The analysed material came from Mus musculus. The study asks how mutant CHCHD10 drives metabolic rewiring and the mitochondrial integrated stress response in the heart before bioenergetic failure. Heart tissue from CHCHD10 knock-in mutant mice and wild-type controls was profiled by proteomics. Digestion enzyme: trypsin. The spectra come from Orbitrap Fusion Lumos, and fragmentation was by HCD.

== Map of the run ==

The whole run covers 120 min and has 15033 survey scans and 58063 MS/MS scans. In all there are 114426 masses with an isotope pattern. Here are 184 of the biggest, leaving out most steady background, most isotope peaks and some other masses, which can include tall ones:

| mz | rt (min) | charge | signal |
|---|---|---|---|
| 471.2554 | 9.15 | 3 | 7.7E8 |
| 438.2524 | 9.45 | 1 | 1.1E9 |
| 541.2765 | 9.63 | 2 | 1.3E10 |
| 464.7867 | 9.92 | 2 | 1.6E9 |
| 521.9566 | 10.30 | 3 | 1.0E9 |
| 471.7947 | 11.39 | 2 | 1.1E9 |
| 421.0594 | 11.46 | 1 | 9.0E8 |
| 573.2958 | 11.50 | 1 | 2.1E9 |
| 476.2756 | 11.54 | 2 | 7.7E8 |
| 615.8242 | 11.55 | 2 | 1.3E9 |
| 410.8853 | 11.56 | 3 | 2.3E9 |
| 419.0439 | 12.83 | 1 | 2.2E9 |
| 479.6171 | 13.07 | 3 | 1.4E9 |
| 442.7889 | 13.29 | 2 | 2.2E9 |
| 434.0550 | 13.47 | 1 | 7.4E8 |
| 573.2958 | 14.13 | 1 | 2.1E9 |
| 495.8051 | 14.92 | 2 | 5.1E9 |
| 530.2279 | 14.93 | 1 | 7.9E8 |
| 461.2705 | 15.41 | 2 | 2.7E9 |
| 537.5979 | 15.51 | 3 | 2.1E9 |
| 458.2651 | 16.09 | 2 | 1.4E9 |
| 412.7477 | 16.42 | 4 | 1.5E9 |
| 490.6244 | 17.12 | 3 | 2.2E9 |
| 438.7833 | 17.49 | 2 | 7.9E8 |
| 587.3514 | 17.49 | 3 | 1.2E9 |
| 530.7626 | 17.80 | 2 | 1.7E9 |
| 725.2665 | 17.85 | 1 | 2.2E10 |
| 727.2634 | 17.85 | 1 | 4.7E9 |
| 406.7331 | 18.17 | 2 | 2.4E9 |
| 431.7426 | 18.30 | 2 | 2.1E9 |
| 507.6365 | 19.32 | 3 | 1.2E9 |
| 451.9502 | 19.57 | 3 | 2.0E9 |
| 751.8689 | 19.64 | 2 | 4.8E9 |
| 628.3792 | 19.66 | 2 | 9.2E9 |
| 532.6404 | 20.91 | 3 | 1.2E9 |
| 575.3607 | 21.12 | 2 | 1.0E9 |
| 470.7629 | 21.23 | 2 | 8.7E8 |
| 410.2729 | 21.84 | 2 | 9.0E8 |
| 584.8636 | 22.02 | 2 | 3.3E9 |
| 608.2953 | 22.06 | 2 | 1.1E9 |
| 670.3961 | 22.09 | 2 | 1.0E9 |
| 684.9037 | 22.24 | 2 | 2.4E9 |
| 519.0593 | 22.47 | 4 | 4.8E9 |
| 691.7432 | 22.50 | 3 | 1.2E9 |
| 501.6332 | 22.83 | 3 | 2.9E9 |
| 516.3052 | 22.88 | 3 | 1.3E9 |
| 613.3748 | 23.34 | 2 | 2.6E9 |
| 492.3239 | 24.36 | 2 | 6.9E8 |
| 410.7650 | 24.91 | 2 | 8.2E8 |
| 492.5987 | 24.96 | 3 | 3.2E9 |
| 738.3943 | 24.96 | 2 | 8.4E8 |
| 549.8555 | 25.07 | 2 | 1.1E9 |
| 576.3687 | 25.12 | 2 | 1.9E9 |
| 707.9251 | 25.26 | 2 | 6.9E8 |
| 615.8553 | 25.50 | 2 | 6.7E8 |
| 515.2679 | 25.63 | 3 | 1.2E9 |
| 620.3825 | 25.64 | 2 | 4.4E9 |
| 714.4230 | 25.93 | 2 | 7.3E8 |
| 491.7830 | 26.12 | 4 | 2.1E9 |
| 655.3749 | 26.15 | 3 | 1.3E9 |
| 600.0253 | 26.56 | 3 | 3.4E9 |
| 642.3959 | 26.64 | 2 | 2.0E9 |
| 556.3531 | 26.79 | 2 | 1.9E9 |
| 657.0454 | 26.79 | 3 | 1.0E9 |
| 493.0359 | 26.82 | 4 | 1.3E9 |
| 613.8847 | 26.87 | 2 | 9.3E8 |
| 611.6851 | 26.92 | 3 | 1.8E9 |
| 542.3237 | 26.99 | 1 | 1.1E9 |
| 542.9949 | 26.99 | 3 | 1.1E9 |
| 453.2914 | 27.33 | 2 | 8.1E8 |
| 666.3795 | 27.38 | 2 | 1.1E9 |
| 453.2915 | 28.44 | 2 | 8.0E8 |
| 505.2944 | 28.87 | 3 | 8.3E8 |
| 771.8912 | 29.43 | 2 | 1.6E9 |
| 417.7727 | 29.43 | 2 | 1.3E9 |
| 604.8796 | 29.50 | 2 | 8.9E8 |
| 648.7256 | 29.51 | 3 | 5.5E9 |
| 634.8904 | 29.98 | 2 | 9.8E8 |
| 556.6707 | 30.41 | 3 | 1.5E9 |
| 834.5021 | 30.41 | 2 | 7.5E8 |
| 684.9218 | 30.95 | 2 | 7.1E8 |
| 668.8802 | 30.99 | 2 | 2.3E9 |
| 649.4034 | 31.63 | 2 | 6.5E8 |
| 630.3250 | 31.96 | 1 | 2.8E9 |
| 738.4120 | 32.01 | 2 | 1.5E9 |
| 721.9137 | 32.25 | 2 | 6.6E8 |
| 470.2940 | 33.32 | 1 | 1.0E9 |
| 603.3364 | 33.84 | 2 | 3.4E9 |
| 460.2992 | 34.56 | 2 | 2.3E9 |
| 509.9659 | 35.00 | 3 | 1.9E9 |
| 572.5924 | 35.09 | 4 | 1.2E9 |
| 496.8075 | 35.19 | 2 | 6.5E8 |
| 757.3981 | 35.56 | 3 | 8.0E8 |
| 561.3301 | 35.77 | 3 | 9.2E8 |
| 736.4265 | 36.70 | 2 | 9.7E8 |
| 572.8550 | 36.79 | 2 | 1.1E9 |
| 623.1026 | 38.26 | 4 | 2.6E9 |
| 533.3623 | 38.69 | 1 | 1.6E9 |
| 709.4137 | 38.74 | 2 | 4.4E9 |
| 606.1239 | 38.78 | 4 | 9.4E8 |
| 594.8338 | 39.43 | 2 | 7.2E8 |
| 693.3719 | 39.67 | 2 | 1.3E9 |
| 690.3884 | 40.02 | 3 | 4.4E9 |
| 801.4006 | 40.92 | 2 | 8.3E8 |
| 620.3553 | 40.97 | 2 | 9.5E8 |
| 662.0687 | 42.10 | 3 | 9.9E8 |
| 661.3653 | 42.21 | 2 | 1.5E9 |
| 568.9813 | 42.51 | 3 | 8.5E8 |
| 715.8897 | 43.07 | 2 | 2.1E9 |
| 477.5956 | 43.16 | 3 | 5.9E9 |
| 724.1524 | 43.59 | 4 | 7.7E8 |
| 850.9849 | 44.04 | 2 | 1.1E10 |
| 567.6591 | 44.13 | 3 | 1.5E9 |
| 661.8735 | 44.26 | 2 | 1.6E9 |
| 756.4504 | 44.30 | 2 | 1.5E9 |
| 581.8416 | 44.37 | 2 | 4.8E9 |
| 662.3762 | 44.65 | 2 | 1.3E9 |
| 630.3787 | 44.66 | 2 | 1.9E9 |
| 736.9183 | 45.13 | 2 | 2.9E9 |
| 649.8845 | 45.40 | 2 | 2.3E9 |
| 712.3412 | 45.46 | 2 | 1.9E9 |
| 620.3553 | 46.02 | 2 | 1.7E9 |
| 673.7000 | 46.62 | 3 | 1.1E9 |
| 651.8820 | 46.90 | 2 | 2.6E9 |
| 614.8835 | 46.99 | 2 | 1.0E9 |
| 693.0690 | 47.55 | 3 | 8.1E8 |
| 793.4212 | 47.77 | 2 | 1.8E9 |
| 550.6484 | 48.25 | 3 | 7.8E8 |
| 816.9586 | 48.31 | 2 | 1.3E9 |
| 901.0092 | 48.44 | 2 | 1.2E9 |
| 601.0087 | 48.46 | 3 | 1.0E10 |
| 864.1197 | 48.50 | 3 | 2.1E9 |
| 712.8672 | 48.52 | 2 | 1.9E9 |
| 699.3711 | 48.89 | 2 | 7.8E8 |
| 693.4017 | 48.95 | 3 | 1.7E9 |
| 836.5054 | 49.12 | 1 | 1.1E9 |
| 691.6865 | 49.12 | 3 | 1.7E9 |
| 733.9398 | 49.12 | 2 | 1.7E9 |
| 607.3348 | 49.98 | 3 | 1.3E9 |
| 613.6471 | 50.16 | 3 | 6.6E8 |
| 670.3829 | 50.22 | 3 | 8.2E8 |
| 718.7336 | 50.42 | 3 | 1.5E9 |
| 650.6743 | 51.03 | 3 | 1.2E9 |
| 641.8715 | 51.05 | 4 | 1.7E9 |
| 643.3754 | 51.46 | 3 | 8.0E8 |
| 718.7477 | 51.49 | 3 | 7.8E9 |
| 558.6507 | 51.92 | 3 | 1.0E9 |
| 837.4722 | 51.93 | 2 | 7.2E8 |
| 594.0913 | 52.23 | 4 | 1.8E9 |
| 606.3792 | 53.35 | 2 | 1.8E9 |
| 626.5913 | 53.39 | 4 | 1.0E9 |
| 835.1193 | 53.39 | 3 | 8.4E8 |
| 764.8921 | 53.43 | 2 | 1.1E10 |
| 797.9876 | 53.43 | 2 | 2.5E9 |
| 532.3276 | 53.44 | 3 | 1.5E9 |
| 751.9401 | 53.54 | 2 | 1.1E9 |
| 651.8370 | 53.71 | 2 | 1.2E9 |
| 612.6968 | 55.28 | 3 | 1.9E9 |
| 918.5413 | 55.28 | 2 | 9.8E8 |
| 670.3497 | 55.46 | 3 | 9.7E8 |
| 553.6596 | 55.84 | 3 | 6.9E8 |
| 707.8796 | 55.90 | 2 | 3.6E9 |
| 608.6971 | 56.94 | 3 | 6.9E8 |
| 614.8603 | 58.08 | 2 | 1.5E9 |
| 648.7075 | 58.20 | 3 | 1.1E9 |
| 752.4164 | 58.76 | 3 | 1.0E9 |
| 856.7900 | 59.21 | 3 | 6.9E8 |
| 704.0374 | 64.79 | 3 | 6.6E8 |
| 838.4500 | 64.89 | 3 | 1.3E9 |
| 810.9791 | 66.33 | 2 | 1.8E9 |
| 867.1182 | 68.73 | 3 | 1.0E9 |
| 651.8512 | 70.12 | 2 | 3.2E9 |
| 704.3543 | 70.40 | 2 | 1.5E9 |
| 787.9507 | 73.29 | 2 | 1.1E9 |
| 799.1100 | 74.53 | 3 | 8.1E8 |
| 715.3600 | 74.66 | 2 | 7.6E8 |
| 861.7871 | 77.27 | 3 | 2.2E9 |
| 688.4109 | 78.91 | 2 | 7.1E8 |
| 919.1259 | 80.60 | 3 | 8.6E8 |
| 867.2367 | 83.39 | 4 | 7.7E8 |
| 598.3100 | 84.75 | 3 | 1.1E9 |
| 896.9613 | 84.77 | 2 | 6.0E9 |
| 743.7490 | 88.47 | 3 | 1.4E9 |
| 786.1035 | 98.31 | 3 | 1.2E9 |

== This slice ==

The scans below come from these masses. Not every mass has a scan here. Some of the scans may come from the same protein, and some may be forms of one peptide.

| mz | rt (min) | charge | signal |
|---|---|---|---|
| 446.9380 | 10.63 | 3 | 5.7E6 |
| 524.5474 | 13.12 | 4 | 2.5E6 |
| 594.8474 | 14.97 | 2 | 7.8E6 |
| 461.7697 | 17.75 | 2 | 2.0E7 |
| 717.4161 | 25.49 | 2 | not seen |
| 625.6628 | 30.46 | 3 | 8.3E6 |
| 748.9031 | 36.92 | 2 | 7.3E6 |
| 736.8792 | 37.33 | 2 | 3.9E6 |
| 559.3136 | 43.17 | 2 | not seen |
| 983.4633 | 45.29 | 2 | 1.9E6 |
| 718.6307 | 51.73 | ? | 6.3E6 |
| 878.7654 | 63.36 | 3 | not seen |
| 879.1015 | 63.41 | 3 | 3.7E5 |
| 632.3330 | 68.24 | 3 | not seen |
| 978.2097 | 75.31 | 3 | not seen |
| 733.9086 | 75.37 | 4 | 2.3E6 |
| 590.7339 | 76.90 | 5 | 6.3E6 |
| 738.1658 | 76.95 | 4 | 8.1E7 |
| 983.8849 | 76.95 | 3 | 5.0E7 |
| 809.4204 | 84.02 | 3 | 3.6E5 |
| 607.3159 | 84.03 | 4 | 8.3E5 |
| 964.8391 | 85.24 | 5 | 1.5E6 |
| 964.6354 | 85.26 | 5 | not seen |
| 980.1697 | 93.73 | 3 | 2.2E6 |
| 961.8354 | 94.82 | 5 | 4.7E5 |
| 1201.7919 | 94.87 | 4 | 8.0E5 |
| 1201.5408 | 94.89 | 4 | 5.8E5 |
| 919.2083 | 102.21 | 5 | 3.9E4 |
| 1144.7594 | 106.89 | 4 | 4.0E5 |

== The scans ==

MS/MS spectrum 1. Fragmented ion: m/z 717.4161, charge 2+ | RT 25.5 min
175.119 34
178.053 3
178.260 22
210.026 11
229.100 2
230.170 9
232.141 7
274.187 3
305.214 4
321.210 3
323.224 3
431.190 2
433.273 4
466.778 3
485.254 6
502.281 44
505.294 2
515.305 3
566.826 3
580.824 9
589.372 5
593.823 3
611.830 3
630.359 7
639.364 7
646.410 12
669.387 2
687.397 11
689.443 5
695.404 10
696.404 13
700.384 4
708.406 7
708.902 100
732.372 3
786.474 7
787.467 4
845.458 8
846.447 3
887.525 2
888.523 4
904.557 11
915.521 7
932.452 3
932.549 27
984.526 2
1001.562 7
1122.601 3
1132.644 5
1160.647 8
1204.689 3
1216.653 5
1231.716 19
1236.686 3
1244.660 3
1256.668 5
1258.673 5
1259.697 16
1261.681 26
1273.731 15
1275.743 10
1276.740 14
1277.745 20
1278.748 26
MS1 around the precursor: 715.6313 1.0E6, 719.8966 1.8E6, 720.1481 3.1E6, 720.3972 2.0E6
Rank 1: [TMTpro]-QRLTEPMVR, probability 0.99
Ion assignments: 175.119: y1; 229.100: internal PM; 274.187: y2; 305.214: tag ion; 433.273: b1; 466.778: b5++; 485.254: y4-NH3; 502.281: y4; 515.305: b6++; 580.824: b7++; 589.372: b2; 630.359: b8++; 708.406: parent-H2O++; 708.902: parent-NH3++; 732.372: y6; 786.474: b4-NH3; 845.458: y7; 904.557: a5; 915.521: b5-NH3; 932.549: b5; 984.526: y8-NH3; 1001.562: y8; 1132.644: a7; 1160.647: b7

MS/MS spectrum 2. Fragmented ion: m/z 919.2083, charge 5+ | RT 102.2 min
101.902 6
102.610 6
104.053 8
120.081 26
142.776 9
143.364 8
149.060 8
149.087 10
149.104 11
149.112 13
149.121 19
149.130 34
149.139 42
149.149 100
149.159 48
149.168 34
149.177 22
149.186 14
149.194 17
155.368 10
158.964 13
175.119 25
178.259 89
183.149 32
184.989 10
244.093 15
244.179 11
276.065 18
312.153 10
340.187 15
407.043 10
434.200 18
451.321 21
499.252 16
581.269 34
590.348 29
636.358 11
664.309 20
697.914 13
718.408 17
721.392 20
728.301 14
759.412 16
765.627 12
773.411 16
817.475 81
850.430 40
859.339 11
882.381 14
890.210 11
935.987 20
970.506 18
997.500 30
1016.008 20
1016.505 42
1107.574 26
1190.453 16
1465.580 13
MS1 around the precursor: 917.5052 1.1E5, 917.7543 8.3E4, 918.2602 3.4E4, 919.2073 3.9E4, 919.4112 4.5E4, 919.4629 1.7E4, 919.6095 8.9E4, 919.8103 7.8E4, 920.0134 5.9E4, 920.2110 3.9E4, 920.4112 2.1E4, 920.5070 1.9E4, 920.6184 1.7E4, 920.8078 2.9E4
Rank 1: [TMTpro]-EGVMEFLLANHPLDC[Carbamidomethyl]PIC[Carbamidomethyl]DQGGEC[Carbamidomethyl]DLQDQSMM[Oxidation]FGSDR, probability 0.75 or [TMTpro]-EGVMEFLLANHPLDC[Carbamidomethyl]PIC[Carbamidomethyl]DQGGEC[Carbamidomethyl]DLQDQSM[Oxidation]MFGSDR, probability 0.10
Ion assignments, assuming the first: 104.053: immonium M; 120.081: immonium F; 175.119: y1; 244.093: internal GGE; 434.200: y4; 581.269: y5; 590.348: b3; 664.309: y6-CH4SO; 721.392: b4; 728.301: y6; 773.411: b11++; 850.430: b5; 859.339: y7; 882.381: y8-CH4SO; 935.987: b14++; 997.500: b6; 1016.008: b15++; 1016.505: b15++ iso1

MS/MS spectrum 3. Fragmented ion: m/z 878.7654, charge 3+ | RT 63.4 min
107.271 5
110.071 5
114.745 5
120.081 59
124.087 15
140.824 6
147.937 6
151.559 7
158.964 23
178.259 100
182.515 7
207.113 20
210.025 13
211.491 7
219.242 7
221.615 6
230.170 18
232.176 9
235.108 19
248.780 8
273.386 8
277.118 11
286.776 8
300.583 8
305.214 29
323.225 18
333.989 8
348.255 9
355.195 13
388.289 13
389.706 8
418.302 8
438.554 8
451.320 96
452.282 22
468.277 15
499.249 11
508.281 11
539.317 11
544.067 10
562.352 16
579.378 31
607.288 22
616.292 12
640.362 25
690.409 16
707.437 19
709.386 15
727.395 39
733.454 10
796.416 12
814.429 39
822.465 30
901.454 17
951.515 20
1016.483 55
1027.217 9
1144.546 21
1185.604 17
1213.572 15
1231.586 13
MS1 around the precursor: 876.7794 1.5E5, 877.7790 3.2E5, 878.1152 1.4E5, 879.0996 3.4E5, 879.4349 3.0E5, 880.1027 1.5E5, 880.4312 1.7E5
Rank 1: [TMTpro]-FSTSSSDQSFASFEDQQK[TMTpro], probability 0.99
Ion assignments: 120.081: immonium F; 207.113: internal SF-CO; 235.108: internal SF; 277.118: internal FE; 305.214: tag ion; 451.320: y1; 452.282: b1; 539.317: b2; 562.352: y2-NH3; 579.378: y2; 640.362: b3; 690.409: y3-NH3; 707.437: y3; 709.386: b4-H2O; 727.395: b4; 796.416: b5-H2O; 814.429: b5; 822.465: y4; 901.454: b6; 951.515: y5; 1016.483: b7; 1144.546: b8; 1185.604: y7; 1213.572: b9-H2O; 1231.586: b9

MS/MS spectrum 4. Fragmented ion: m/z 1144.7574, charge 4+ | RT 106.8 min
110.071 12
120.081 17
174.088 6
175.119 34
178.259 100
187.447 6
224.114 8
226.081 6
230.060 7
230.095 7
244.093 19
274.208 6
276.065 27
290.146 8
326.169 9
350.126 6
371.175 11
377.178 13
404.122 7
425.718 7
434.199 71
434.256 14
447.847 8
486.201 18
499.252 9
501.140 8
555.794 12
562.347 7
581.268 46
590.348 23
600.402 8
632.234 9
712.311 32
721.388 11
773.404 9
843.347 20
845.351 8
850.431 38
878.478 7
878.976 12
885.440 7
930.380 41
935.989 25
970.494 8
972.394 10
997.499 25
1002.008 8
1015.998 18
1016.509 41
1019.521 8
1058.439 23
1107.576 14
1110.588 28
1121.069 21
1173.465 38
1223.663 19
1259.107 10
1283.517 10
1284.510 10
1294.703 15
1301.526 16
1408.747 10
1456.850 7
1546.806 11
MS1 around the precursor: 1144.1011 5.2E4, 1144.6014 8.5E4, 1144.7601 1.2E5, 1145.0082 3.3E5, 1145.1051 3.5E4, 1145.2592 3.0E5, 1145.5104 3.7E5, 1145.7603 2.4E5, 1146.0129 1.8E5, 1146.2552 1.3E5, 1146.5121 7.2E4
Rank 1: [TMTpro]-EGVMEFLLANHPLDC[Carbamidomethyl]PIC[Carbamidomethyl]DQGGEC[Carbamidomethyl]DLQDQSMMFGSDR, probability 0.99
Ion assignments: 110.071: immonium H; 120.081: immonium F; 175.119: y1; 244.093: internal DQ; 276.065: internal DC[Carbamidomethyl]; 290.146: y2; 326.169: internal PLD; 371.175: internal C[Carbamidomethyl]PI; 377.178: y3; 404.122: internal C[Carbamidomethyl]DQ; 434.199: y4; 434.256: b1; 486.201: internal PLDC[Carbamidomethyl]; 562.347: a3; 581.268: y5; 590.348: b3; 712.311: y6; 721.388: b4; 773.404: b11++; 843.347: y7; 850.431: b5; 878.478: b13++; 878.976: b13++ iso1; 930.380: y8; 935.989: b14++; 997.499: b6; 1015.998: b15++; 1058.439: y9; 1110.588: b7; 1121.069: b17++; 1173.465: y10; 1223.663: b8; 1283.517: y11-H2O; 1284.510: y11-NH3; 1294.703: b9; 1301.526: y11; 1408.747: b10

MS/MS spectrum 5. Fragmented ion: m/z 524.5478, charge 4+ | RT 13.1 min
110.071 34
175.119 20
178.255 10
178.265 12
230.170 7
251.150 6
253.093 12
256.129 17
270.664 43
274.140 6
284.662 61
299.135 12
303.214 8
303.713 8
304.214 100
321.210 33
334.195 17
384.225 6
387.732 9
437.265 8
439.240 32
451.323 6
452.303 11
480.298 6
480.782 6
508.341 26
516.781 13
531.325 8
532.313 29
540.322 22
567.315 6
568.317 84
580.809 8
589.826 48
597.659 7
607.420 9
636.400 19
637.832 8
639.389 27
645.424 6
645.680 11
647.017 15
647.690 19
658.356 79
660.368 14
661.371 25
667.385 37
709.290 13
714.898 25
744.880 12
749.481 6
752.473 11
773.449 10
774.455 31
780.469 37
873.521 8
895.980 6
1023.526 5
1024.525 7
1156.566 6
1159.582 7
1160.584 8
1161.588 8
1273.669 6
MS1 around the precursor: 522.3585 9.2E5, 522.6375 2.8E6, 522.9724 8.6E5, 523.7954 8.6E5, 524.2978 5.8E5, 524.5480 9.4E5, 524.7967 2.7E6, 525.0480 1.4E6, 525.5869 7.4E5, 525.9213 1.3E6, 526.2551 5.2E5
Rank 1: unassigned

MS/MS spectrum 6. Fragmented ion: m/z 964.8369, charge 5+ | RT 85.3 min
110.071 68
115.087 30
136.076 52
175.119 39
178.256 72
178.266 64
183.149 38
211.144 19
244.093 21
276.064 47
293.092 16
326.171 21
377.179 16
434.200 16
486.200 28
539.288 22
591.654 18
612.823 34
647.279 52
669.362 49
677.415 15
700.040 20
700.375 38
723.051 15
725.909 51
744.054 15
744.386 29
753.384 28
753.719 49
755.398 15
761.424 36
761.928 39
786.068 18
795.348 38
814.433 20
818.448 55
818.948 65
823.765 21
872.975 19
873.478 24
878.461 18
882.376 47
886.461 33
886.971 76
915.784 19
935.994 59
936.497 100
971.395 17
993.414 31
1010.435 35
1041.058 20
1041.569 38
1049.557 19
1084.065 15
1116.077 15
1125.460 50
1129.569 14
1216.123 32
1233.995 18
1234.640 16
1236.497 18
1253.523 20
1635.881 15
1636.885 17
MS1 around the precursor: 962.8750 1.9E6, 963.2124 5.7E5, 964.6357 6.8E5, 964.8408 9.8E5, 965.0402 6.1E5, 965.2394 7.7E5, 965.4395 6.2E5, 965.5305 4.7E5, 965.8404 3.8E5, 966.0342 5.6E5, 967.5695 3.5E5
Rank 1: [TMTpro]-AREGVMEFLLANHPLDC[Carbamidomethyl]PIC[Carbamidomethyl]DQGGEC[Carbamidomethyl]DLQDQSM[Oxidation]MFGSDR at M+1, probability 0.45 or [TMTpro]-AREGVMEFLLANHPLDC[Carbamidomethyl]PIC[Carbamidomethyl]DQGGEC[Carbamidomethyl]DLQDQSMM[Oxidation]FGSDR at M+1, probability 0.40
Ion assignments, assuming the first: 110.071: immonium H; 175.119: y1; 244.093: internal GGE; 326.171: internal PLD; 377.179: y3; 434.200: y4; 486.200: internal PLDC[Carbamidomethyl]; 539.288: b7++; 591.654: b13+++; 612.823: b8++; 669.362: b9++; 700.040: b16+++; 700.375: b16+++ iso1; 725.909: b10++; 753.384: b17+++; 753.719: b17+++ iso1; 761.424: b11++; 761.928: b11++ iso1; 795.348: y7-CH4SO; 818.448: b12++; 818.948: b12++ iso1; 878.461: b13-NH3++; 882.376: y8-CH4SO; 886.971: b13++; 1010.435: y9-CH4SO; 1049.557: b16++; 1125.460: y10-CH4SO; 1129.569: b17++; 1234.640: b19++; 1253.523: y11-CH4SO; 1635.881: b12; 1636.885: b12 iso1

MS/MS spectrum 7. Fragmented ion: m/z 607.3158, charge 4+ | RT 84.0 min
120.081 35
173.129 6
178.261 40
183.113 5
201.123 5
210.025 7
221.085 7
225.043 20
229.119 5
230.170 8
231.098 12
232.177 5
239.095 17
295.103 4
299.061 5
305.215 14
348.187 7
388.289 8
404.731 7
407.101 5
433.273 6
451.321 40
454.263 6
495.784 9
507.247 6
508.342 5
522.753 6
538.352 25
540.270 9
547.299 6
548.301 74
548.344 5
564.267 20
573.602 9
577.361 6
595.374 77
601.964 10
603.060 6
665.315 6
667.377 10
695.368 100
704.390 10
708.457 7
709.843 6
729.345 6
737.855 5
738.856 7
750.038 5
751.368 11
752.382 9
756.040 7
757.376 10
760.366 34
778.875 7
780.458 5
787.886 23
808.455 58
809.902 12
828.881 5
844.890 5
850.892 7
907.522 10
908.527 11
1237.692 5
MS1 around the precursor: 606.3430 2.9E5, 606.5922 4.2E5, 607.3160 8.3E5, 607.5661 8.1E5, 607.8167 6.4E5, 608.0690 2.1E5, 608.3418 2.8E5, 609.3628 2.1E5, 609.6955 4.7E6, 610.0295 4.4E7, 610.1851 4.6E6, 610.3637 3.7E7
Rank 1: [TMTpro]-GADFLVTEVENGGSLGSK[TMTpro] with a calcium ion in place of two protons (+37.947 Da); the site is not settled, probability 0.90
Ion assignments: 120.081: immonium F; 173.129: internal VT-CO; 183.113: internal VT-H2O; 201.123: internal VT; 229.119: internal VE; 305.215: tag ion; 433.273: b2; 451.321: y1; 538.352: y2; 548.301: b3; 577.361: y3-H2O; 595.374: y3; 603.060: parent-NH3++++; 667.377: a4; 695.368: b4; 708.457: y4; 709.843: y11++; 751.368: y12-H2O++; 760.366: y12++; 780.458: a5; 808.455: b5; 809.902: y13++; 907.522: b6; 908.527: b6 iso1

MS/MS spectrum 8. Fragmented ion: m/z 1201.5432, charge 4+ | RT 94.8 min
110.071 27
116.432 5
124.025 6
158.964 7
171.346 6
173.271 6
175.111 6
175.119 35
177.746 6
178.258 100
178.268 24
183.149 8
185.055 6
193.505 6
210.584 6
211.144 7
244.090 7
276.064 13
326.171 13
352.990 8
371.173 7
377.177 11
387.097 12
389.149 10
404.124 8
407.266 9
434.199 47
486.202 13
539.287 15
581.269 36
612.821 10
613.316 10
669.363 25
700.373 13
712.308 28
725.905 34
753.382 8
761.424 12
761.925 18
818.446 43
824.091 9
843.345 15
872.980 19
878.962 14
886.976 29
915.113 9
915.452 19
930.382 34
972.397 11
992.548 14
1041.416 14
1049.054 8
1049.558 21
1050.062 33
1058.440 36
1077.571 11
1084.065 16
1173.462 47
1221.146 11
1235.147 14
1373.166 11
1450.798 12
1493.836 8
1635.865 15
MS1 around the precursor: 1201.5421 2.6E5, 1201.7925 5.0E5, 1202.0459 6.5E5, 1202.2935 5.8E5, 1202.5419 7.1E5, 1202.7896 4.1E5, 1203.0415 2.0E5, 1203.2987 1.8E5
Relative to scan 4, this peptide measures about 227.14 Da heavier. Recurring here: scan 4's y3, y4, y5, y6, y7, y8, y9 and y10. Moved by the same mass, divided by the ion's charge: that scan's b5 to 1077.571 (b7 here), b8 to 1450.798 (b10 here), b10 to 1635.865 (b12 here), b11++ to 886.976 (b13++ here), b14++ to 1049.558 (b16++ here).
Rank 1: [TMTpro]-AREGVMEFLLANHPLDC[Carbamidomethyl]PIC[Carbamidomethyl]DQGGEC[Carbamidomethyl]DLQDQSMMFGSDR, probability 0.99
Ion assignments: 110.071: immonium H; 175.119: y1; 183.149: internal PL-CO; 211.144: internal PL; 244.090: internal DQ; 276.064: internal DC[Carbamidomethyl]; 326.171: internal PLD; 371.173: internal C[Carbamidomethyl]PI; 377.177: y3; 389.149: internal LDC[Carbamidomethyl]; 404.124: internal C[Carbamidomethyl]DQ; 434.199: y4; 486.202: internal PLDC[Carbamidomethyl]; 539.287: b7++; 581.269: y5; 612.821: b8++; 669.363: b9++; 712.308: y6; 725.905: b10++; 753.382: b17+++; 761.424: b11++; 761.925: b11++ iso1; 818.446: b12++; 843.345: y7; 886.976: b13++; 915.113: b21+++; 915.452: b21+++ iso1; 930.382: y8; 1041.416: y9-NH3; 1049.558: b16++; 1050.062: b16++ iso1; 1058.440: y9; 1077.571: b7; 1173.462: y10; 1450.798: b10; 1635.865: b12

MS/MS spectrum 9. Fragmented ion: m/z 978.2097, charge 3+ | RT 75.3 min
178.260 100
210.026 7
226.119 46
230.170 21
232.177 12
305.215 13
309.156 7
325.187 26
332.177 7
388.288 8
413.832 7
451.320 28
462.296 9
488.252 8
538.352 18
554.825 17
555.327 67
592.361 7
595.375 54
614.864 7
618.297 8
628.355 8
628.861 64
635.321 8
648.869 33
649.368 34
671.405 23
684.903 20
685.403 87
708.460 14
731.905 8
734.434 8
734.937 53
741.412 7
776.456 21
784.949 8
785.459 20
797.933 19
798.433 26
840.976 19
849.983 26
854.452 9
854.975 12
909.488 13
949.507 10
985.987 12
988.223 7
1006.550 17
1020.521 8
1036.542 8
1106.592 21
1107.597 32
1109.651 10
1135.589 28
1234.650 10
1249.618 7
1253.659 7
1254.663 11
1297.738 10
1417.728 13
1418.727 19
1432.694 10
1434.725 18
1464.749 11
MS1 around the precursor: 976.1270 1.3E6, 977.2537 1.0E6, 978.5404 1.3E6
Compared with scan 7, the neutral mass is about 506.37 Da heavier. Shared peaks include that scan's y1, y2, y3 and y4.
Rank 1: [TMTpro]-EK[TMTpro]GADFLVTEVEN[Ammonia-loss]GGSLGSK[TMTpro], probability 0.70
Ion assignments: 305.215: tag ion; 451.320: y1; 462.296: b3++; 538.352: y2; 555.327: b5++; 595.375: y3; 628.861: b6++; 685.403: b7++; 708.460: y4; 734.937: b8++; 776.456: b9-H2O++; 785.459: b9++; 840.976: b10-H2O++; 849.983: b10++; 1006.550: y8; 1109.651: b5; 1135.589: y9; 1234.650: y10; 1464.749: y12

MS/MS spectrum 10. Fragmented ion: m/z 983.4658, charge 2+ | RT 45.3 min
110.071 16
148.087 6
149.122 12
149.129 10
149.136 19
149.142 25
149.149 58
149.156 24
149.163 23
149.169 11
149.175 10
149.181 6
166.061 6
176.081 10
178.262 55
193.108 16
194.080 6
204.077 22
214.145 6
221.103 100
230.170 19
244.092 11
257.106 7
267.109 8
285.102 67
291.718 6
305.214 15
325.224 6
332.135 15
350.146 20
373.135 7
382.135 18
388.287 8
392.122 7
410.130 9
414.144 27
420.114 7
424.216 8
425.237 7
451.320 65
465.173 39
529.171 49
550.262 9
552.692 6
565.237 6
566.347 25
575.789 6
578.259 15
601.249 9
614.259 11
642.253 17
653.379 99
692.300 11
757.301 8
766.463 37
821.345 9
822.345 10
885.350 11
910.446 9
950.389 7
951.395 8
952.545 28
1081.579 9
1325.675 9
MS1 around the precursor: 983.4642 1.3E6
Rank 1: M[Oxidation]HEDINEEWISDK[TMTpro], probability 0.80 or MH[Oxidation]EDINEEWISDK[TMTpro], probability 0.15
Ion assignments, assuming the first: 110.071: immonium H; 221.103: b2-CH4SO; 257.106: a2; 285.102: b2; 305.214: tag ion; 350.146: b3-CH4SO; 373.135: internal NEE; 382.135: internal HED; 414.144: b3; 451.320: y1; 465.173: b4-CH4SO; 529.171: b4; 566.347: y2; 578.259: b5-CH4SO; 614.259: a5; 642.253: b5; 653.379: y3; 692.300: b6-CH4SO; 766.463: y4; 821.345: b7-CH4SO; 885.350: b7; 950.389: b8-CH4SO; 951.395: b8-CH4SO iso1; 952.545: y5; 1081.579: y6

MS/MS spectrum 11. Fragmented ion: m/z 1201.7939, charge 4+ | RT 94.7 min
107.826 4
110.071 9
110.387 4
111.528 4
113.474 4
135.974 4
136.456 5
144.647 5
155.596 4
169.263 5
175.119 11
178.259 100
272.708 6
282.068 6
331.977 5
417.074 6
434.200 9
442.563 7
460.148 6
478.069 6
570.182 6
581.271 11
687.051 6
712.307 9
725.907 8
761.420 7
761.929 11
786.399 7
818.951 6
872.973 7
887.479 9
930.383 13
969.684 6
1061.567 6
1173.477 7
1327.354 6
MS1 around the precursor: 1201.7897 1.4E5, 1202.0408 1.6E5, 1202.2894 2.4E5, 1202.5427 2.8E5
Rank 1: [TMTpro]-AREGVMEFLLANHPLDC[Carbamidomethyl]PIC[Carbamidomethyl]DQGGEC[Carbamidomethyl]DLQDQSMMFGSDR at M+1, probability 0.50 or [TMTpro]-AREGVMEFLLAN[Deamidated]HPLDC[Carbamidomethyl]PIC[Carbamidomethyl]DQGGEC[Carbamidomethyl]DLQDQSMMFGSDR, probability 0.05
Ion assignments, assuming the first: 110.071: immonium H; 175.119: y1; 434.200: y4; 581.271: y5; 712.307: y6; 725.907: b10++; 761.420: b11++; 761.929: b11++ iso1; 930.383: y8; 1173.477: y10

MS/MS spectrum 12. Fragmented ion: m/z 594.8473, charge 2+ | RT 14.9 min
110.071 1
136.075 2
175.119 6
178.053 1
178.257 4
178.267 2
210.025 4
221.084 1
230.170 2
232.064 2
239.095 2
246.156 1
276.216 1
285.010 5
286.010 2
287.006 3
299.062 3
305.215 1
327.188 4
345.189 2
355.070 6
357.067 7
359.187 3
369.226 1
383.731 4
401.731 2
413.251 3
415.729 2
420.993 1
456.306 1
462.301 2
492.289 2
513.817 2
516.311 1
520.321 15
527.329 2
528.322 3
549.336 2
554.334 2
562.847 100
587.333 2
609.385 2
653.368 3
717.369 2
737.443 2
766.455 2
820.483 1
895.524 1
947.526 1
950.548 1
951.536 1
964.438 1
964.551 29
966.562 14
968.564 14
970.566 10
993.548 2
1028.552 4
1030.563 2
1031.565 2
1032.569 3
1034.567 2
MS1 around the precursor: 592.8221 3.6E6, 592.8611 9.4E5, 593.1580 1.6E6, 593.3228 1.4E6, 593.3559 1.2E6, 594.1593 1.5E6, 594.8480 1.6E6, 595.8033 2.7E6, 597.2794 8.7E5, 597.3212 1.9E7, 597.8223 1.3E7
Rank 1: [TMTpro]-M[Oxidation]QHLIAR, probability 0.90
Ion assignments: 110.071: immonium H; 175.119: y1; 246.156: y2; 305.215: tag ion; 369.226: y6++; 415.729: b4++; 516.311: b2-CH4SO; 562.847: parent-CH4SO++; 609.385: y5; 653.368: b3-CH4SO; 717.369: b3; 737.443: y6; 766.455: b4-CH4SO

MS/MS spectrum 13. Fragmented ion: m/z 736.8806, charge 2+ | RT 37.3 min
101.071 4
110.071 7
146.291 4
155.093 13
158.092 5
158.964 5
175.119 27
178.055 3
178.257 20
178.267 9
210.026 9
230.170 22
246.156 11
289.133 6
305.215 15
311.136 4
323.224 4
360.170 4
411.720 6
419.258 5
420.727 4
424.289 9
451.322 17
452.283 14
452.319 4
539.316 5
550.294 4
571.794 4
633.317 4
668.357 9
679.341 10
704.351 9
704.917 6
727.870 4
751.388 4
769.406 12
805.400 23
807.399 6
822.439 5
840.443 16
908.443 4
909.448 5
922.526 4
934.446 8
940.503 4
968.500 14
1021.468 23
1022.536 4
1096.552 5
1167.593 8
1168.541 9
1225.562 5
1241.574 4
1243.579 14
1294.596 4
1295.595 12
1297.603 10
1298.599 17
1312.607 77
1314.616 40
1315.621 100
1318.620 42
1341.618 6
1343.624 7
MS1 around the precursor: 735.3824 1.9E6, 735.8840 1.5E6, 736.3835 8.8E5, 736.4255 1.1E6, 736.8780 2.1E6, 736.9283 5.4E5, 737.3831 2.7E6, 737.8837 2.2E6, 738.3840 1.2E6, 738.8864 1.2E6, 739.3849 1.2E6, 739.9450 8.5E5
Rank 1: [TMTpro]-FSETAQQAMR, probability 0.99
Ion assignments: 101.071: immonium Q; 158.092: y1-NH3; 175.119: y1; 289.133: y2-NH3; 305.215: tag ion; 360.170: y3-NH3; 424.289: a1; 452.283: b1; 539.316: b2; 633.317: y5; 668.357: b3; 704.351: y6; 727.870: parent-H2O++; 751.388: b4-H2O; 769.406: b4; 805.400: y7; 822.439: b5-H2O; 840.443: b5; 934.446: y8; 940.503: a6; 968.500: b6; 1021.468: y9; 1096.552: b7; 1167.593: b8

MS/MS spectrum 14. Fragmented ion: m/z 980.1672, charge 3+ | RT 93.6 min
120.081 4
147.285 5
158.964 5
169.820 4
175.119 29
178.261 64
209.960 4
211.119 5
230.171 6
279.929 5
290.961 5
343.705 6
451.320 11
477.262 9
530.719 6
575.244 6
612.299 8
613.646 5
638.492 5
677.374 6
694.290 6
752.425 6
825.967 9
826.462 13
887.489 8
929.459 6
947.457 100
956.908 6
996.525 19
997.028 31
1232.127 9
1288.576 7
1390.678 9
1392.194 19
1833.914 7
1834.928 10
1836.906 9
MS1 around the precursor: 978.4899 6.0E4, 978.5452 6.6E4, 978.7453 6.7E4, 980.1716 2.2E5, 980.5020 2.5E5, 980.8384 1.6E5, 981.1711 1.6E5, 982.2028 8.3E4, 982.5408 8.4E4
Rank 1: [TMTpro]-GDTVARPLFLEFPEDPSTWSVDR, probability 0.90
Ion assignments: 120.081: immonium F; 175.119: y1; 477.262: b2; 677.374: b4; 752.425: b11++; 825.967: b12++; 826.462: b12++ iso1; 887.489: b6-NH3; 947.457: y8; 996.525: b15++; 997.028: b15++ iso1; 1232.127: b19++; 1288.576: y11

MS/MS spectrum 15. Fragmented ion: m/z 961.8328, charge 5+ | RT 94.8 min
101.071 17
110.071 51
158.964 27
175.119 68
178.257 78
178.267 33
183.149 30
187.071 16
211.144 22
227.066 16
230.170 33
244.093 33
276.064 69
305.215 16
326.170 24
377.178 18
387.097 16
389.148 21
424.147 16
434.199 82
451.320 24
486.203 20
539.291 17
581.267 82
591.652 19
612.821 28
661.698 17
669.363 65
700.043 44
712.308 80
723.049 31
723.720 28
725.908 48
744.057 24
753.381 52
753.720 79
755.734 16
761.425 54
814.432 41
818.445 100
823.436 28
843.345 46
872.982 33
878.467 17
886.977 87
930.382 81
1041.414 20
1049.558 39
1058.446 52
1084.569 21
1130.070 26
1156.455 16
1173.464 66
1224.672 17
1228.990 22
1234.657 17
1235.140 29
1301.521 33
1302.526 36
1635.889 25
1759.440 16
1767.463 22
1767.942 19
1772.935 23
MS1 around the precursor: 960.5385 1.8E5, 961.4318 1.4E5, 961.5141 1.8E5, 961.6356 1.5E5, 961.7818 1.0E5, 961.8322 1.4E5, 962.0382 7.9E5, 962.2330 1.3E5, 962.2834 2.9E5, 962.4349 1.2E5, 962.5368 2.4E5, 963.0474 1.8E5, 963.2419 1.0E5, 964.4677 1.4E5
Rank 1: [TMTpro]-AREGVMEFLLANHPLDC[Carbamidomethyl]PIC[Carbamidomethyl]DQGGEC[Carbamidomethyl]DLQDQSMMFGSDR at M+2, probability 0.65 or [TMTpro]-AREGVMEFLLANHPLDC[Carbamidomethyl]PIC[Carbamidomethyl]DQ[Deamidated]GGEC[Carbamidomethyl]DLQDQSMMFGSDR at M+1, probability 0.25 or [TMTpro]-AREGVMEFLLANHPLDC[Carbamidomethyl]PIC[Carbamidomethyl]DQGGEC[Carbamidomethyl]DLQ[Deamidated]DQSMMFGSDR at M+1, probability 0.10
Ion assignments, assuming the first: 101.071: immonium Q; 110.071: immonium H; 175.119: y1; 183.149: internal PL-CO; 187.071: internal EG; 211.144: internal PL; 244.093: internal DQ; 276.064: internal DC[Carbamidomethyl]; 305.215: tag ion; 326.170: internal PLD; 377.178: y3; 389.148: internal LDC[Carbamidomethyl]; 434.199: y4; 486.203: internal PLDC[Carbamidomethyl]; 539.291: b7++; 581.267: y5; 591.652: b13+++; 612.821: b8++; 661.698: b15+++; 669.363: b9++; 700.043: b16+++; 712.308: y6; 725.908: b10++; 753.381: b17+++; 753.720: b17+++ iso1; 761.425: b11++; 818.445: b12++; 823.436: b19+++; 843.345: y7; 878.467: b13-NH3++; 886.977: b13++; 930.382: y8; 1041.414: y9-NH3; 1049.558: b16++; 1058.446: y9; 1173.464: y10; 1301.521: y11; 1302.526: y11 iso1; 1635.889: b12; 1772.935: b13

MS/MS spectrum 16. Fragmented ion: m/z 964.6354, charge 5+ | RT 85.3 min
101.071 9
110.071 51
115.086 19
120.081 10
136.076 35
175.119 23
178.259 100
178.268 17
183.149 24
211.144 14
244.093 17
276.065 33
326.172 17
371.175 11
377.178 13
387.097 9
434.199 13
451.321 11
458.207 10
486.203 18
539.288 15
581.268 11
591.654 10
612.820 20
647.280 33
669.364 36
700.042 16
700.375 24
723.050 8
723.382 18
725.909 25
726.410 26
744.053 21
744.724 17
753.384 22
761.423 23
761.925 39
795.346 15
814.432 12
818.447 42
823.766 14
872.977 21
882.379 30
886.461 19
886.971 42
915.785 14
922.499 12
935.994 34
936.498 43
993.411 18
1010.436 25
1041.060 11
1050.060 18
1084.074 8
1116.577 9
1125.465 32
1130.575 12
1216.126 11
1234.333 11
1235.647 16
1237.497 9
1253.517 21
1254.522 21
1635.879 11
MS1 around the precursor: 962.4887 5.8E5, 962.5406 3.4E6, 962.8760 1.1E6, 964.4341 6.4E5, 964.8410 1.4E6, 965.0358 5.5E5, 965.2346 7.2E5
Rank 1: [TMTpro]-AREGVMEFLLANHPLDC[Carbamidomethyl]PIC[Carbamidomethyl]DQGGEC[Carbamidomethyl]DLQDQSM[Oxidation]MFGSDR, probability 0.45 or [TMTpro]-AREGVMEFLLANHPLDC[Carbamidomethyl]PIC[Carbamidomethyl]DQGGEC[Carbamidomethyl]DLQDQSMM[Oxidation]FGSDR, probability 0.40
Ion assignments, assuming the first: 101.071: immonium Q; 110.071: immonium H; 120.081: immonium F; 175.119: y1; 244.093: internal GGE; 326.172: internal PLD; 371.175: internal C[Carbamidomethyl]PI; 377.178: y3; 434.199: y4; 486.203: internal PLDC[Carbamidomethyl]; 539.288: b7++; 581.268: y5; 591.654: b13+++; 612.820: b8++; 669.364: b9++; 700.042: b16+++; 700.375: b16+++ iso1; 725.909: b10++; 726.410: b10++ iso1; 753.384: b17+++; 761.423: b11++; 761.925: b11++ iso1; 795.346: y7-CH4SO; 818.447: b12++; 882.379: y8-CH4SO; 886.971: b13++; 1010.436: y9-CH4SO; 1125.465: y10-CH4SO; 1253.517: y11-CH4SO; 1254.522: y11-CH4SO iso1; 1635.879: b12

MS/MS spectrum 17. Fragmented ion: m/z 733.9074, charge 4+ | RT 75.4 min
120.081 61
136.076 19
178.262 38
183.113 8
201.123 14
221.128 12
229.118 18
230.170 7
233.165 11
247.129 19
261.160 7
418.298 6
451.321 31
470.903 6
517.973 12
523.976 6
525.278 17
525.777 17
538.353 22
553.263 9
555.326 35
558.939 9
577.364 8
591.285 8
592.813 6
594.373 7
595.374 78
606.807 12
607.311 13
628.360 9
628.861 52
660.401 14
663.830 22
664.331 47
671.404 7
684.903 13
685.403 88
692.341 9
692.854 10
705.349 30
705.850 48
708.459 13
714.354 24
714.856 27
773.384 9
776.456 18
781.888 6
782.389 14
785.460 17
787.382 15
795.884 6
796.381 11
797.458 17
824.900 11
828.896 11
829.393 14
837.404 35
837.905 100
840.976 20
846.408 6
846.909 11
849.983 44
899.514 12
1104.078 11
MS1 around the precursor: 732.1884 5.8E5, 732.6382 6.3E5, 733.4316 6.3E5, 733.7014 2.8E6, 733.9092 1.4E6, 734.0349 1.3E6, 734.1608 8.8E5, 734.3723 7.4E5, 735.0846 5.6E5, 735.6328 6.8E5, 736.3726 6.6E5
Relative to scan 7, this peptide measures about 506.37 Da heavier. The peaks in common include scan 7's y1, y2, y3 and y4.
Rank 1: [TMTpro]-EK[TMTpro]GADFLVTEVEN[Ammonia-loss]GGSLGSK[TMTpro], probability 0.70
Ion assignments: 120.081: immonium F; 451.321: y1; 538.353: y2; 555.326: b5++; 577.364: y3-H2O; 595.374: y3; 628.861: b6++; 685.403: b7++; 708.459: y4; 776.456: b9-H2O++; 785.460: b9++; 840.976: b10-H2O++; 849.983: b10++; 899.514: b11++; 1104.078: b16-H2O++

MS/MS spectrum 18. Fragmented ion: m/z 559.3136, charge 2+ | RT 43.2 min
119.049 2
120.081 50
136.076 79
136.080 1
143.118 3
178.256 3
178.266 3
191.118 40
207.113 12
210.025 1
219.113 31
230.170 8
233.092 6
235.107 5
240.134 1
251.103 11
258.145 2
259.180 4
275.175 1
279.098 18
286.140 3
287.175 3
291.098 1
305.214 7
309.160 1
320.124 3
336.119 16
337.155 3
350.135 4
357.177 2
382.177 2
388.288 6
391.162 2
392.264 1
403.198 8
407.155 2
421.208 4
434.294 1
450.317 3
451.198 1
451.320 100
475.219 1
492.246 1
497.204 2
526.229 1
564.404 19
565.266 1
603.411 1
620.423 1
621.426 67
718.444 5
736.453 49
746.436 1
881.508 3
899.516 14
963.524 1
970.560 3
Rank 1: FAYDGLK[TMTpro], probability 0.99
Ion assignments: 120.081: immonium F; 136.076: immonium Y; 191.118: a2; 207.113: internal AY-CO; 219.113: b2; 235.107: internal AY; 251.103: internal YD-CO; 279.098: internal YD; 286.140: internal DGL; 305.214: tag ion; 336.119: internal YDG; 350.135: internal AYD; 382.177: b3; 407.155: internal AYDG; 434.294: y1-NH3; 451.320: y1; 497.204: b4; 564.404: y2; 603.411: y3-H2O; 621.426: y3; 718.444: y4-H2O; 736.453: y4; 881.508: y5-H2O; 899.516: y5; 970.560: y6

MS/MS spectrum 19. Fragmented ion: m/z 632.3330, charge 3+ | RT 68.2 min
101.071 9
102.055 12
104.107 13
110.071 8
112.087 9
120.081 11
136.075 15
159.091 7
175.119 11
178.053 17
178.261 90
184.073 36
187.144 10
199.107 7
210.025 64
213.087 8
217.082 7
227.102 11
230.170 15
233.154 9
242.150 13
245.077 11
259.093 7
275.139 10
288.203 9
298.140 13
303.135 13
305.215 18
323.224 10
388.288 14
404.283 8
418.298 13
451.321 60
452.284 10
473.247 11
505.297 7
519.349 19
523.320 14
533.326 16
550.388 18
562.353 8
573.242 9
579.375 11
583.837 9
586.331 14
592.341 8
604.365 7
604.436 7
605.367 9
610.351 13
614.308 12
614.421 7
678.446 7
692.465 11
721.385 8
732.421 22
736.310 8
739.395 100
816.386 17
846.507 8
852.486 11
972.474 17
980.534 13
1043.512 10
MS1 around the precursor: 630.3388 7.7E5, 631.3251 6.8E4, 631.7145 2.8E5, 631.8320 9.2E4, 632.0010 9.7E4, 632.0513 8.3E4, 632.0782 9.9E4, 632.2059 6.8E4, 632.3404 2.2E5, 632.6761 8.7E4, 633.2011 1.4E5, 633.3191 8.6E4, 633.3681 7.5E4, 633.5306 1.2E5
Rank 1: [TMTpro]-FASEIAGVDDLGT[Dehydrated]TGR, probability 0.45 or [TMTpro]-FASEIAGVDDLGTT[Dehydrated]GR, probability 0.45
Ion assignments, assuming the first: 102.055: immonium E; 112.087: immonium R-NH3; 120.081: immonium F; 175.119: y1; 242.150: internal IAG; 305.215: tag ion; 452.284: b1; 473.247: y5; 523.320: b2; 586.331: y6; 592.341: b3-H2O; 610.351: b3; 721.385: b4-H2O; 739.395: b4; 816.386: y8; 852.486: b5; 972.474: y10; 980.534: b7; 1043.512: y11

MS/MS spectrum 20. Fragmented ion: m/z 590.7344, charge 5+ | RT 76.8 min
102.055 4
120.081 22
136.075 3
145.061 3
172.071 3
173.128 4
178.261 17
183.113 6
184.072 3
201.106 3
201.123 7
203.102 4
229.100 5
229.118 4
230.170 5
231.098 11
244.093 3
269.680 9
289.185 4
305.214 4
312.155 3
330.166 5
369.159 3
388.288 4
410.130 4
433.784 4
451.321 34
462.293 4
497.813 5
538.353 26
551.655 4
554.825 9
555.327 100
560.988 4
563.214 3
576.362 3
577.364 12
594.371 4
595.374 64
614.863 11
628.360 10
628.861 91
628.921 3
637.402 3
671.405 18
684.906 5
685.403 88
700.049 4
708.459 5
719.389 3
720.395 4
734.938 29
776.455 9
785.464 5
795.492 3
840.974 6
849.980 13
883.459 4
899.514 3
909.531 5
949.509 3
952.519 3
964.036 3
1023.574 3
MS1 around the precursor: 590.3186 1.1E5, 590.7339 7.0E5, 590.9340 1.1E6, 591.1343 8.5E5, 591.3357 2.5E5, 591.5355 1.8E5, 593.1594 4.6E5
Compared with scan 7, this peptide measures about 523.40 Da heavier. Recurring here: that scan's y1, y2, y3 and y4.
Rank 1: [TMTpro]-EK[TMTpro]GADFLVTEVENGGSLGSK[TMTpro], probability 0.99
Ion assignments: 102.055: immonium E; 120.081: immonium F; 145.061: internal GS; 172.071: internal NG; 173.128: internal VT-CO; 183.113: internal VT-H2O; 201.123: internal VT; 203.102: internal TE-CO; 229.118: internal EV; 231.098: internal TE; 244.093: internal EN; 269.680: y2++; 289.185: y3-H2O++; 305.214: tag ion; 312.155: internal VTE-H2O; 330.166: internal VTE; 433.784: b2++; 451.321: y1; 462.293: b3++; 497.813: b4++; 538.353: y2; 555.327: b5++; 577.364: y3-H2O; 595.374: y3; 628.861: b6++; 685.403: b7++; 708.459: y4; 734.938: b8++; 776.455: b9-H2O++; 785.464: b9++; 795.492: y5; 840.974: b10-H2O++; 849.980: b10++; 899.514: b11++; 909.531: y7; 964.036: b12++; 1023.574: y8

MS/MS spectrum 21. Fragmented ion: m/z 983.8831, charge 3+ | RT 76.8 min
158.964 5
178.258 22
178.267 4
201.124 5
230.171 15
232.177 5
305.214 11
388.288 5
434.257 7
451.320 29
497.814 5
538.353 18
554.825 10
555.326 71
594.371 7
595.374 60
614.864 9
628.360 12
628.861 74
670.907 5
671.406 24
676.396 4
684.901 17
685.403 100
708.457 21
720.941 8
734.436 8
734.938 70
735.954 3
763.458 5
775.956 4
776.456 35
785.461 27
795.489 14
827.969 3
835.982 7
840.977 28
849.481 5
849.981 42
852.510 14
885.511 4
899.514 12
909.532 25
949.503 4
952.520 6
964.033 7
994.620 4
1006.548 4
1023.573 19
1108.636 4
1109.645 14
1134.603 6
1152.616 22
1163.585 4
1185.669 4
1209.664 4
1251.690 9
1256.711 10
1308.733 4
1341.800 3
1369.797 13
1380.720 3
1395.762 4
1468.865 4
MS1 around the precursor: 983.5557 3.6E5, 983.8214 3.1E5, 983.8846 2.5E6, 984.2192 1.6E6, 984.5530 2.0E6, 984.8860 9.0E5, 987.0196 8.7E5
Same neutral mass as scan 20, at another charge and at about the same time. Shared peaks include that scan's b12++, y1, y2, y3, y4, y5, y7 and y8.
Rank 1: [TMTpro]-EK[TMTpro]GADFLVTEVENGGSLGSK[TMTpro], probability 0.99
Ion assignments: 201.124: internal VT; 305.214: tag ion; 434.257: b1; 451.320: y1; 497.814: b4++; 538.353: y2; 555.326: b5++; 595.374: y3; 628.861: b6++; 676.396: b7-H2O++; 685.403: b7++; 708.457: y4; 734.938: b8++; 776.456: b9-H2O++; 785.461: b9++; 795.489: y5; 840.977: b10-H2O++; 849.981: b10++; 852.510: y6; 899.514: b11++; 909.532: y7; 964.033: b12++; 994.620: b4; 1006.548: y8-NH3; 1023.573: y8; 1109.645: b5; 1134.603: y9-H2O; 1152.616: y9; 1251.690: y10; 1256.711: b6; 1341.800: a7; 1369.797: b7; 1380.720: y11; 1468.865: b8

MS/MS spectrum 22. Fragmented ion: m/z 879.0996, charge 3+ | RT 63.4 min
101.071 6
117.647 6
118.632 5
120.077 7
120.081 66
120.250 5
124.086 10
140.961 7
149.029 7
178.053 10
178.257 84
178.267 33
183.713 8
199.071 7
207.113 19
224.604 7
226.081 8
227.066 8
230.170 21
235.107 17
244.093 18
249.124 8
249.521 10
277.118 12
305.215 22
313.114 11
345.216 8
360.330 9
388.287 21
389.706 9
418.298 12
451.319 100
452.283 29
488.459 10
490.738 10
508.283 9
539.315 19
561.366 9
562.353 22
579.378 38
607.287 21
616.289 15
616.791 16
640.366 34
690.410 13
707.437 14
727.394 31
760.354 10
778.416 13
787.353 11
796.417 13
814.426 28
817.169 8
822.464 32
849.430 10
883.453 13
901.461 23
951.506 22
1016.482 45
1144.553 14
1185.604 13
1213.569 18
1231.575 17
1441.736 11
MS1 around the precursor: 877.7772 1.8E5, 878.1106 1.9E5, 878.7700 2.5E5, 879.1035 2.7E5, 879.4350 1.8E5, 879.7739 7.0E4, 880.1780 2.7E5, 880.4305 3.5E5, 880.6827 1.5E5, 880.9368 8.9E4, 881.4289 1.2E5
Rank 1: [TMTpro]-FSTSSSDQSFASFEDQQK[TMTpro] at M+1, probability 0.99
Ion assignments: 101.071: immonium Q; 120.081: immonium F; 207.113: internal SF-CO; 235.107: internal SF; 244.093: internal DQ; 249.124: internal FE-CO; 277.118: internal FE; 305.215: tag ion; 451.319: y1; 452.283: b1; 539.315: b2; 561.366: y2-H2O; 562.353: y2-NH3; 579.378: y2; 640.366: b3; 690.410: y3-NH3; 707.437: y3; 727.394: b4; 796.417: b5-H2O; 814.426: b5; 822.464: y4; 883.453: b6-H2O; 901.461: b6; 951.506: y5; 1016.482: b7; 1144.553: b8; 1185.604: y7; 1213.569: b9-H2O; 1231.575: b9

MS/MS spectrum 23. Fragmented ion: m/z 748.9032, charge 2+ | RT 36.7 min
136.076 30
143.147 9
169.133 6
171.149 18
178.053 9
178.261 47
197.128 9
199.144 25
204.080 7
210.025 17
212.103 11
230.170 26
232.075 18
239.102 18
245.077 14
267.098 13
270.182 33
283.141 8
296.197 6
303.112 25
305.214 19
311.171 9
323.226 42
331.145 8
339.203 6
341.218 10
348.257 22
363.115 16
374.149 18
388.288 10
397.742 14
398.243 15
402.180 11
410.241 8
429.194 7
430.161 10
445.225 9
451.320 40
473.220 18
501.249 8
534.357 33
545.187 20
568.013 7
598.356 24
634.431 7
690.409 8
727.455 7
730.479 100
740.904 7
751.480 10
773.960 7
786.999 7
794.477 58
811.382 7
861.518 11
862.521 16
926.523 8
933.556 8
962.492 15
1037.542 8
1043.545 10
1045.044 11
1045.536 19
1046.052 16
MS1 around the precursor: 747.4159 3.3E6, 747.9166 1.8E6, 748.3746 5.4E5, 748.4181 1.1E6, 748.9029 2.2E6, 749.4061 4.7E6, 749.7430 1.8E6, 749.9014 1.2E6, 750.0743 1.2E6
Rank 1: VVAAC[Carbamidomethyl]AMPVM[Oxidation]K[TMTpro], probability 0.99
Ion assignments: 171.149: a2; 199.144: b2; 270.182: b3; 303.112: internal AAC[Carbamidomethyl]; 305.214: tag ion; 341.218: b4; 363.115: internal C[Carbamidomethyl]AM; 374.149: internal AAC[Carbamidomethyl]A; 402.180: internal VAAC[Carbamidomethyl]; 451.320: y1; 501.249: b5; 534.357: y2-CH4SO; 598.356: y2; 730.479: y4-CH4SO; 794.477: y4; 861.518: y5-CH4SO

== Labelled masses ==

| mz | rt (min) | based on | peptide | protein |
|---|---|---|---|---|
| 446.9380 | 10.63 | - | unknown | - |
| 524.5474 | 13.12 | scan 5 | unknown | - |
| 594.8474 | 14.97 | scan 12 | [TMTpro]-M[Oxidation]QHLIAR | Pkm |
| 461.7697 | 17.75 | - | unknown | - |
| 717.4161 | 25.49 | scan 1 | [TMTpro]-QRLTEPMVR | Ndufs1 |
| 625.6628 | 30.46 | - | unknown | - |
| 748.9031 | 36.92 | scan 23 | VVAAC[Carbamidomethyl]AMPVM[Oxidation]K[TMTpro] | Ndufs1 |
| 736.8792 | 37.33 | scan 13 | [TMTpro]-FSETAQQAMR | Gaa |
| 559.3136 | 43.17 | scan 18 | FAYDGLK[TMTpro] | Ndufs1 |
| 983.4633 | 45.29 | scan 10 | M[Oxidation]HEDINEEWISDK[TMTpro] (site uncertain) | Ndufs1 |
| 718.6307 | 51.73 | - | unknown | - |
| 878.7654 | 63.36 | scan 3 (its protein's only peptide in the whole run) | [TMTpro]-FSTSSSDQSFASFEDQQK[TMTpro] | CEFIP (rests on one peptide) |
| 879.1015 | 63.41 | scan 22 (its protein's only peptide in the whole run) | [TMTpro]-FSTSSSDQSFASFEDQQK[TMTpro] at M+1 | CEFIP (rests on one peptide) |
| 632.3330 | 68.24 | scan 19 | [TMTpro]-FASEIAGVDDLGT[Dehydrated]TGR (site uncertain) | Ndufs1 |
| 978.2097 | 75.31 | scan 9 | [TMTpro]-EK[TMTpro]GADFLVTEVEN[Ammonia-loss]GGSLGSK[TMTpro] (uncertain) | Pkm, if the peptide is right |
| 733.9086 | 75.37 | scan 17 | [TMTpro]-EK[TMTpro]GADFLVTEVEN[Ammonia-loss]GGSLGSK[TMTpro] (uncertain) | Pkm, if the peptide is right |
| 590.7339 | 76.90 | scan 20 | [TMTpro]-EK[TMTpro]GADFLVTEVENGGSLGSK[TMTpro] | Pkm |
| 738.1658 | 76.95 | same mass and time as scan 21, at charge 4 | [TMTpro]-EK[TMTpro]GADFLVTEVENGGSLGSK[TMTpro] | Pkm |
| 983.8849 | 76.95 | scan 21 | [TMTpro]-EK[TMTpro]GADFLVTEVENGGSLGSK[TMTpro] | Pkm |
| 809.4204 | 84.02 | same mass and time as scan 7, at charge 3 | [TMTpro]-GADFLVTEVENGGSLGSK[TMTpro] plus a calcium ion in place of two protons (+37.947 Da), site not determined | Pkm |
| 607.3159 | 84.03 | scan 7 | [TMTpro]-GADFLVTEVENGGSLGSK[TMTpro] and a calcium ion in place of two protons (+37.947 Da), position not fixed by the fragments | Pkm |
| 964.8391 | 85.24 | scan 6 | [TMTpro]-AREGVMEFLLANHPLDC[Carbamidomethyl]PIC[Carbamidomethyl]DQGGEC[Carbamidomethyl]DLQDQSM[Oxidation]MFGSDR at M+1 (site uncertain) | Ndufs1 |
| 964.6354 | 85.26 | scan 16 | [TMTpro]-AREGVMEFLLANHPLDC[Carbamidomethyl]PIC[Carbamidomethyl]DQGGEC[Carbamidomethyl]DLQDQSM[Oxidation]MFGSDR (site uncertain) | Ndufs1 |
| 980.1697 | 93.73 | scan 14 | [TMTpro]-GDTVARPLFLEFPEDPSTWSVDR | Gaa |
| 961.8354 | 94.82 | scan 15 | [TMTpro]-AREGVMEFLLANHPLDC[Carbamidomethyl]PIC[Carbamidomethyl]DQGGEC[Carbamidomethyl]DLQDQSMMFGSDR at M+2 (uncertain) | Ndufs1 |
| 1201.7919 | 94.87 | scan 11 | [TMTpro]-AREGVMEFLLANHPLDC[Carbamidomethyl]PIC[Carbamidomethyl]DQGGEC[Carbamidomethyl]DLQDQSMMFGSDR at M+1 (uncertain) | Ndufs1, if the peptide is right |
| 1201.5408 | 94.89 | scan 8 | [TMTpro]-AREGVMEFLLANHPLDC[Carbamidomethyl]PIC[Carbamidomethyl]DQGGEC[Carbamidomethyl]DLQDQSMMFGSDR | Ndufs1 |
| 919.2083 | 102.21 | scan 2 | [TMTpro]-EGVMEFLLANHPLDC[Carbamidomethyl]PIC[Carbamidomethyl]DQGGEC[Carbamidomethyl]DLQDQSMM[Oxidation]FGSDR (site uncertain) | Ndufs1 |
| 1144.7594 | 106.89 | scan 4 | [TMTpro]-EGVMEFLLANHPLDC[Carbamidomethyl]PIC[Carbamidomethyl]DQGGEC[Carbamidomethyl]DLQDQSMMFGSDR | Ndufs1 |

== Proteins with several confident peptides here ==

- Scans 1, 2, 4, 6, 8, 10, 15, 16, 18, 19 and 23: 7 peptides of NADH-ubiquinone oxidoreductase 75 kDa subunit, mitochondrial (Ndufs1, Q91VD9). These scans cover residues 88-98, 112-150, 185-200, 277-289, 292-298 and 300-308 of its 727 residues. Scan 11 may belong here too.
- Scans 7, 12, 20 and 21: 3 peptides of Pyruvate kinase PKM (Pkm, P52480). These scans cover residues 187-206 and 377-383 of its 531 residues. Scans 9 and 17 may belong here too.
- Scans 13 and 14: 2 peptides of Lysosomal alpha-glucosidase (Gaa, P70699). These scans cover residues 687-696 and 720-742 of its 953 residues.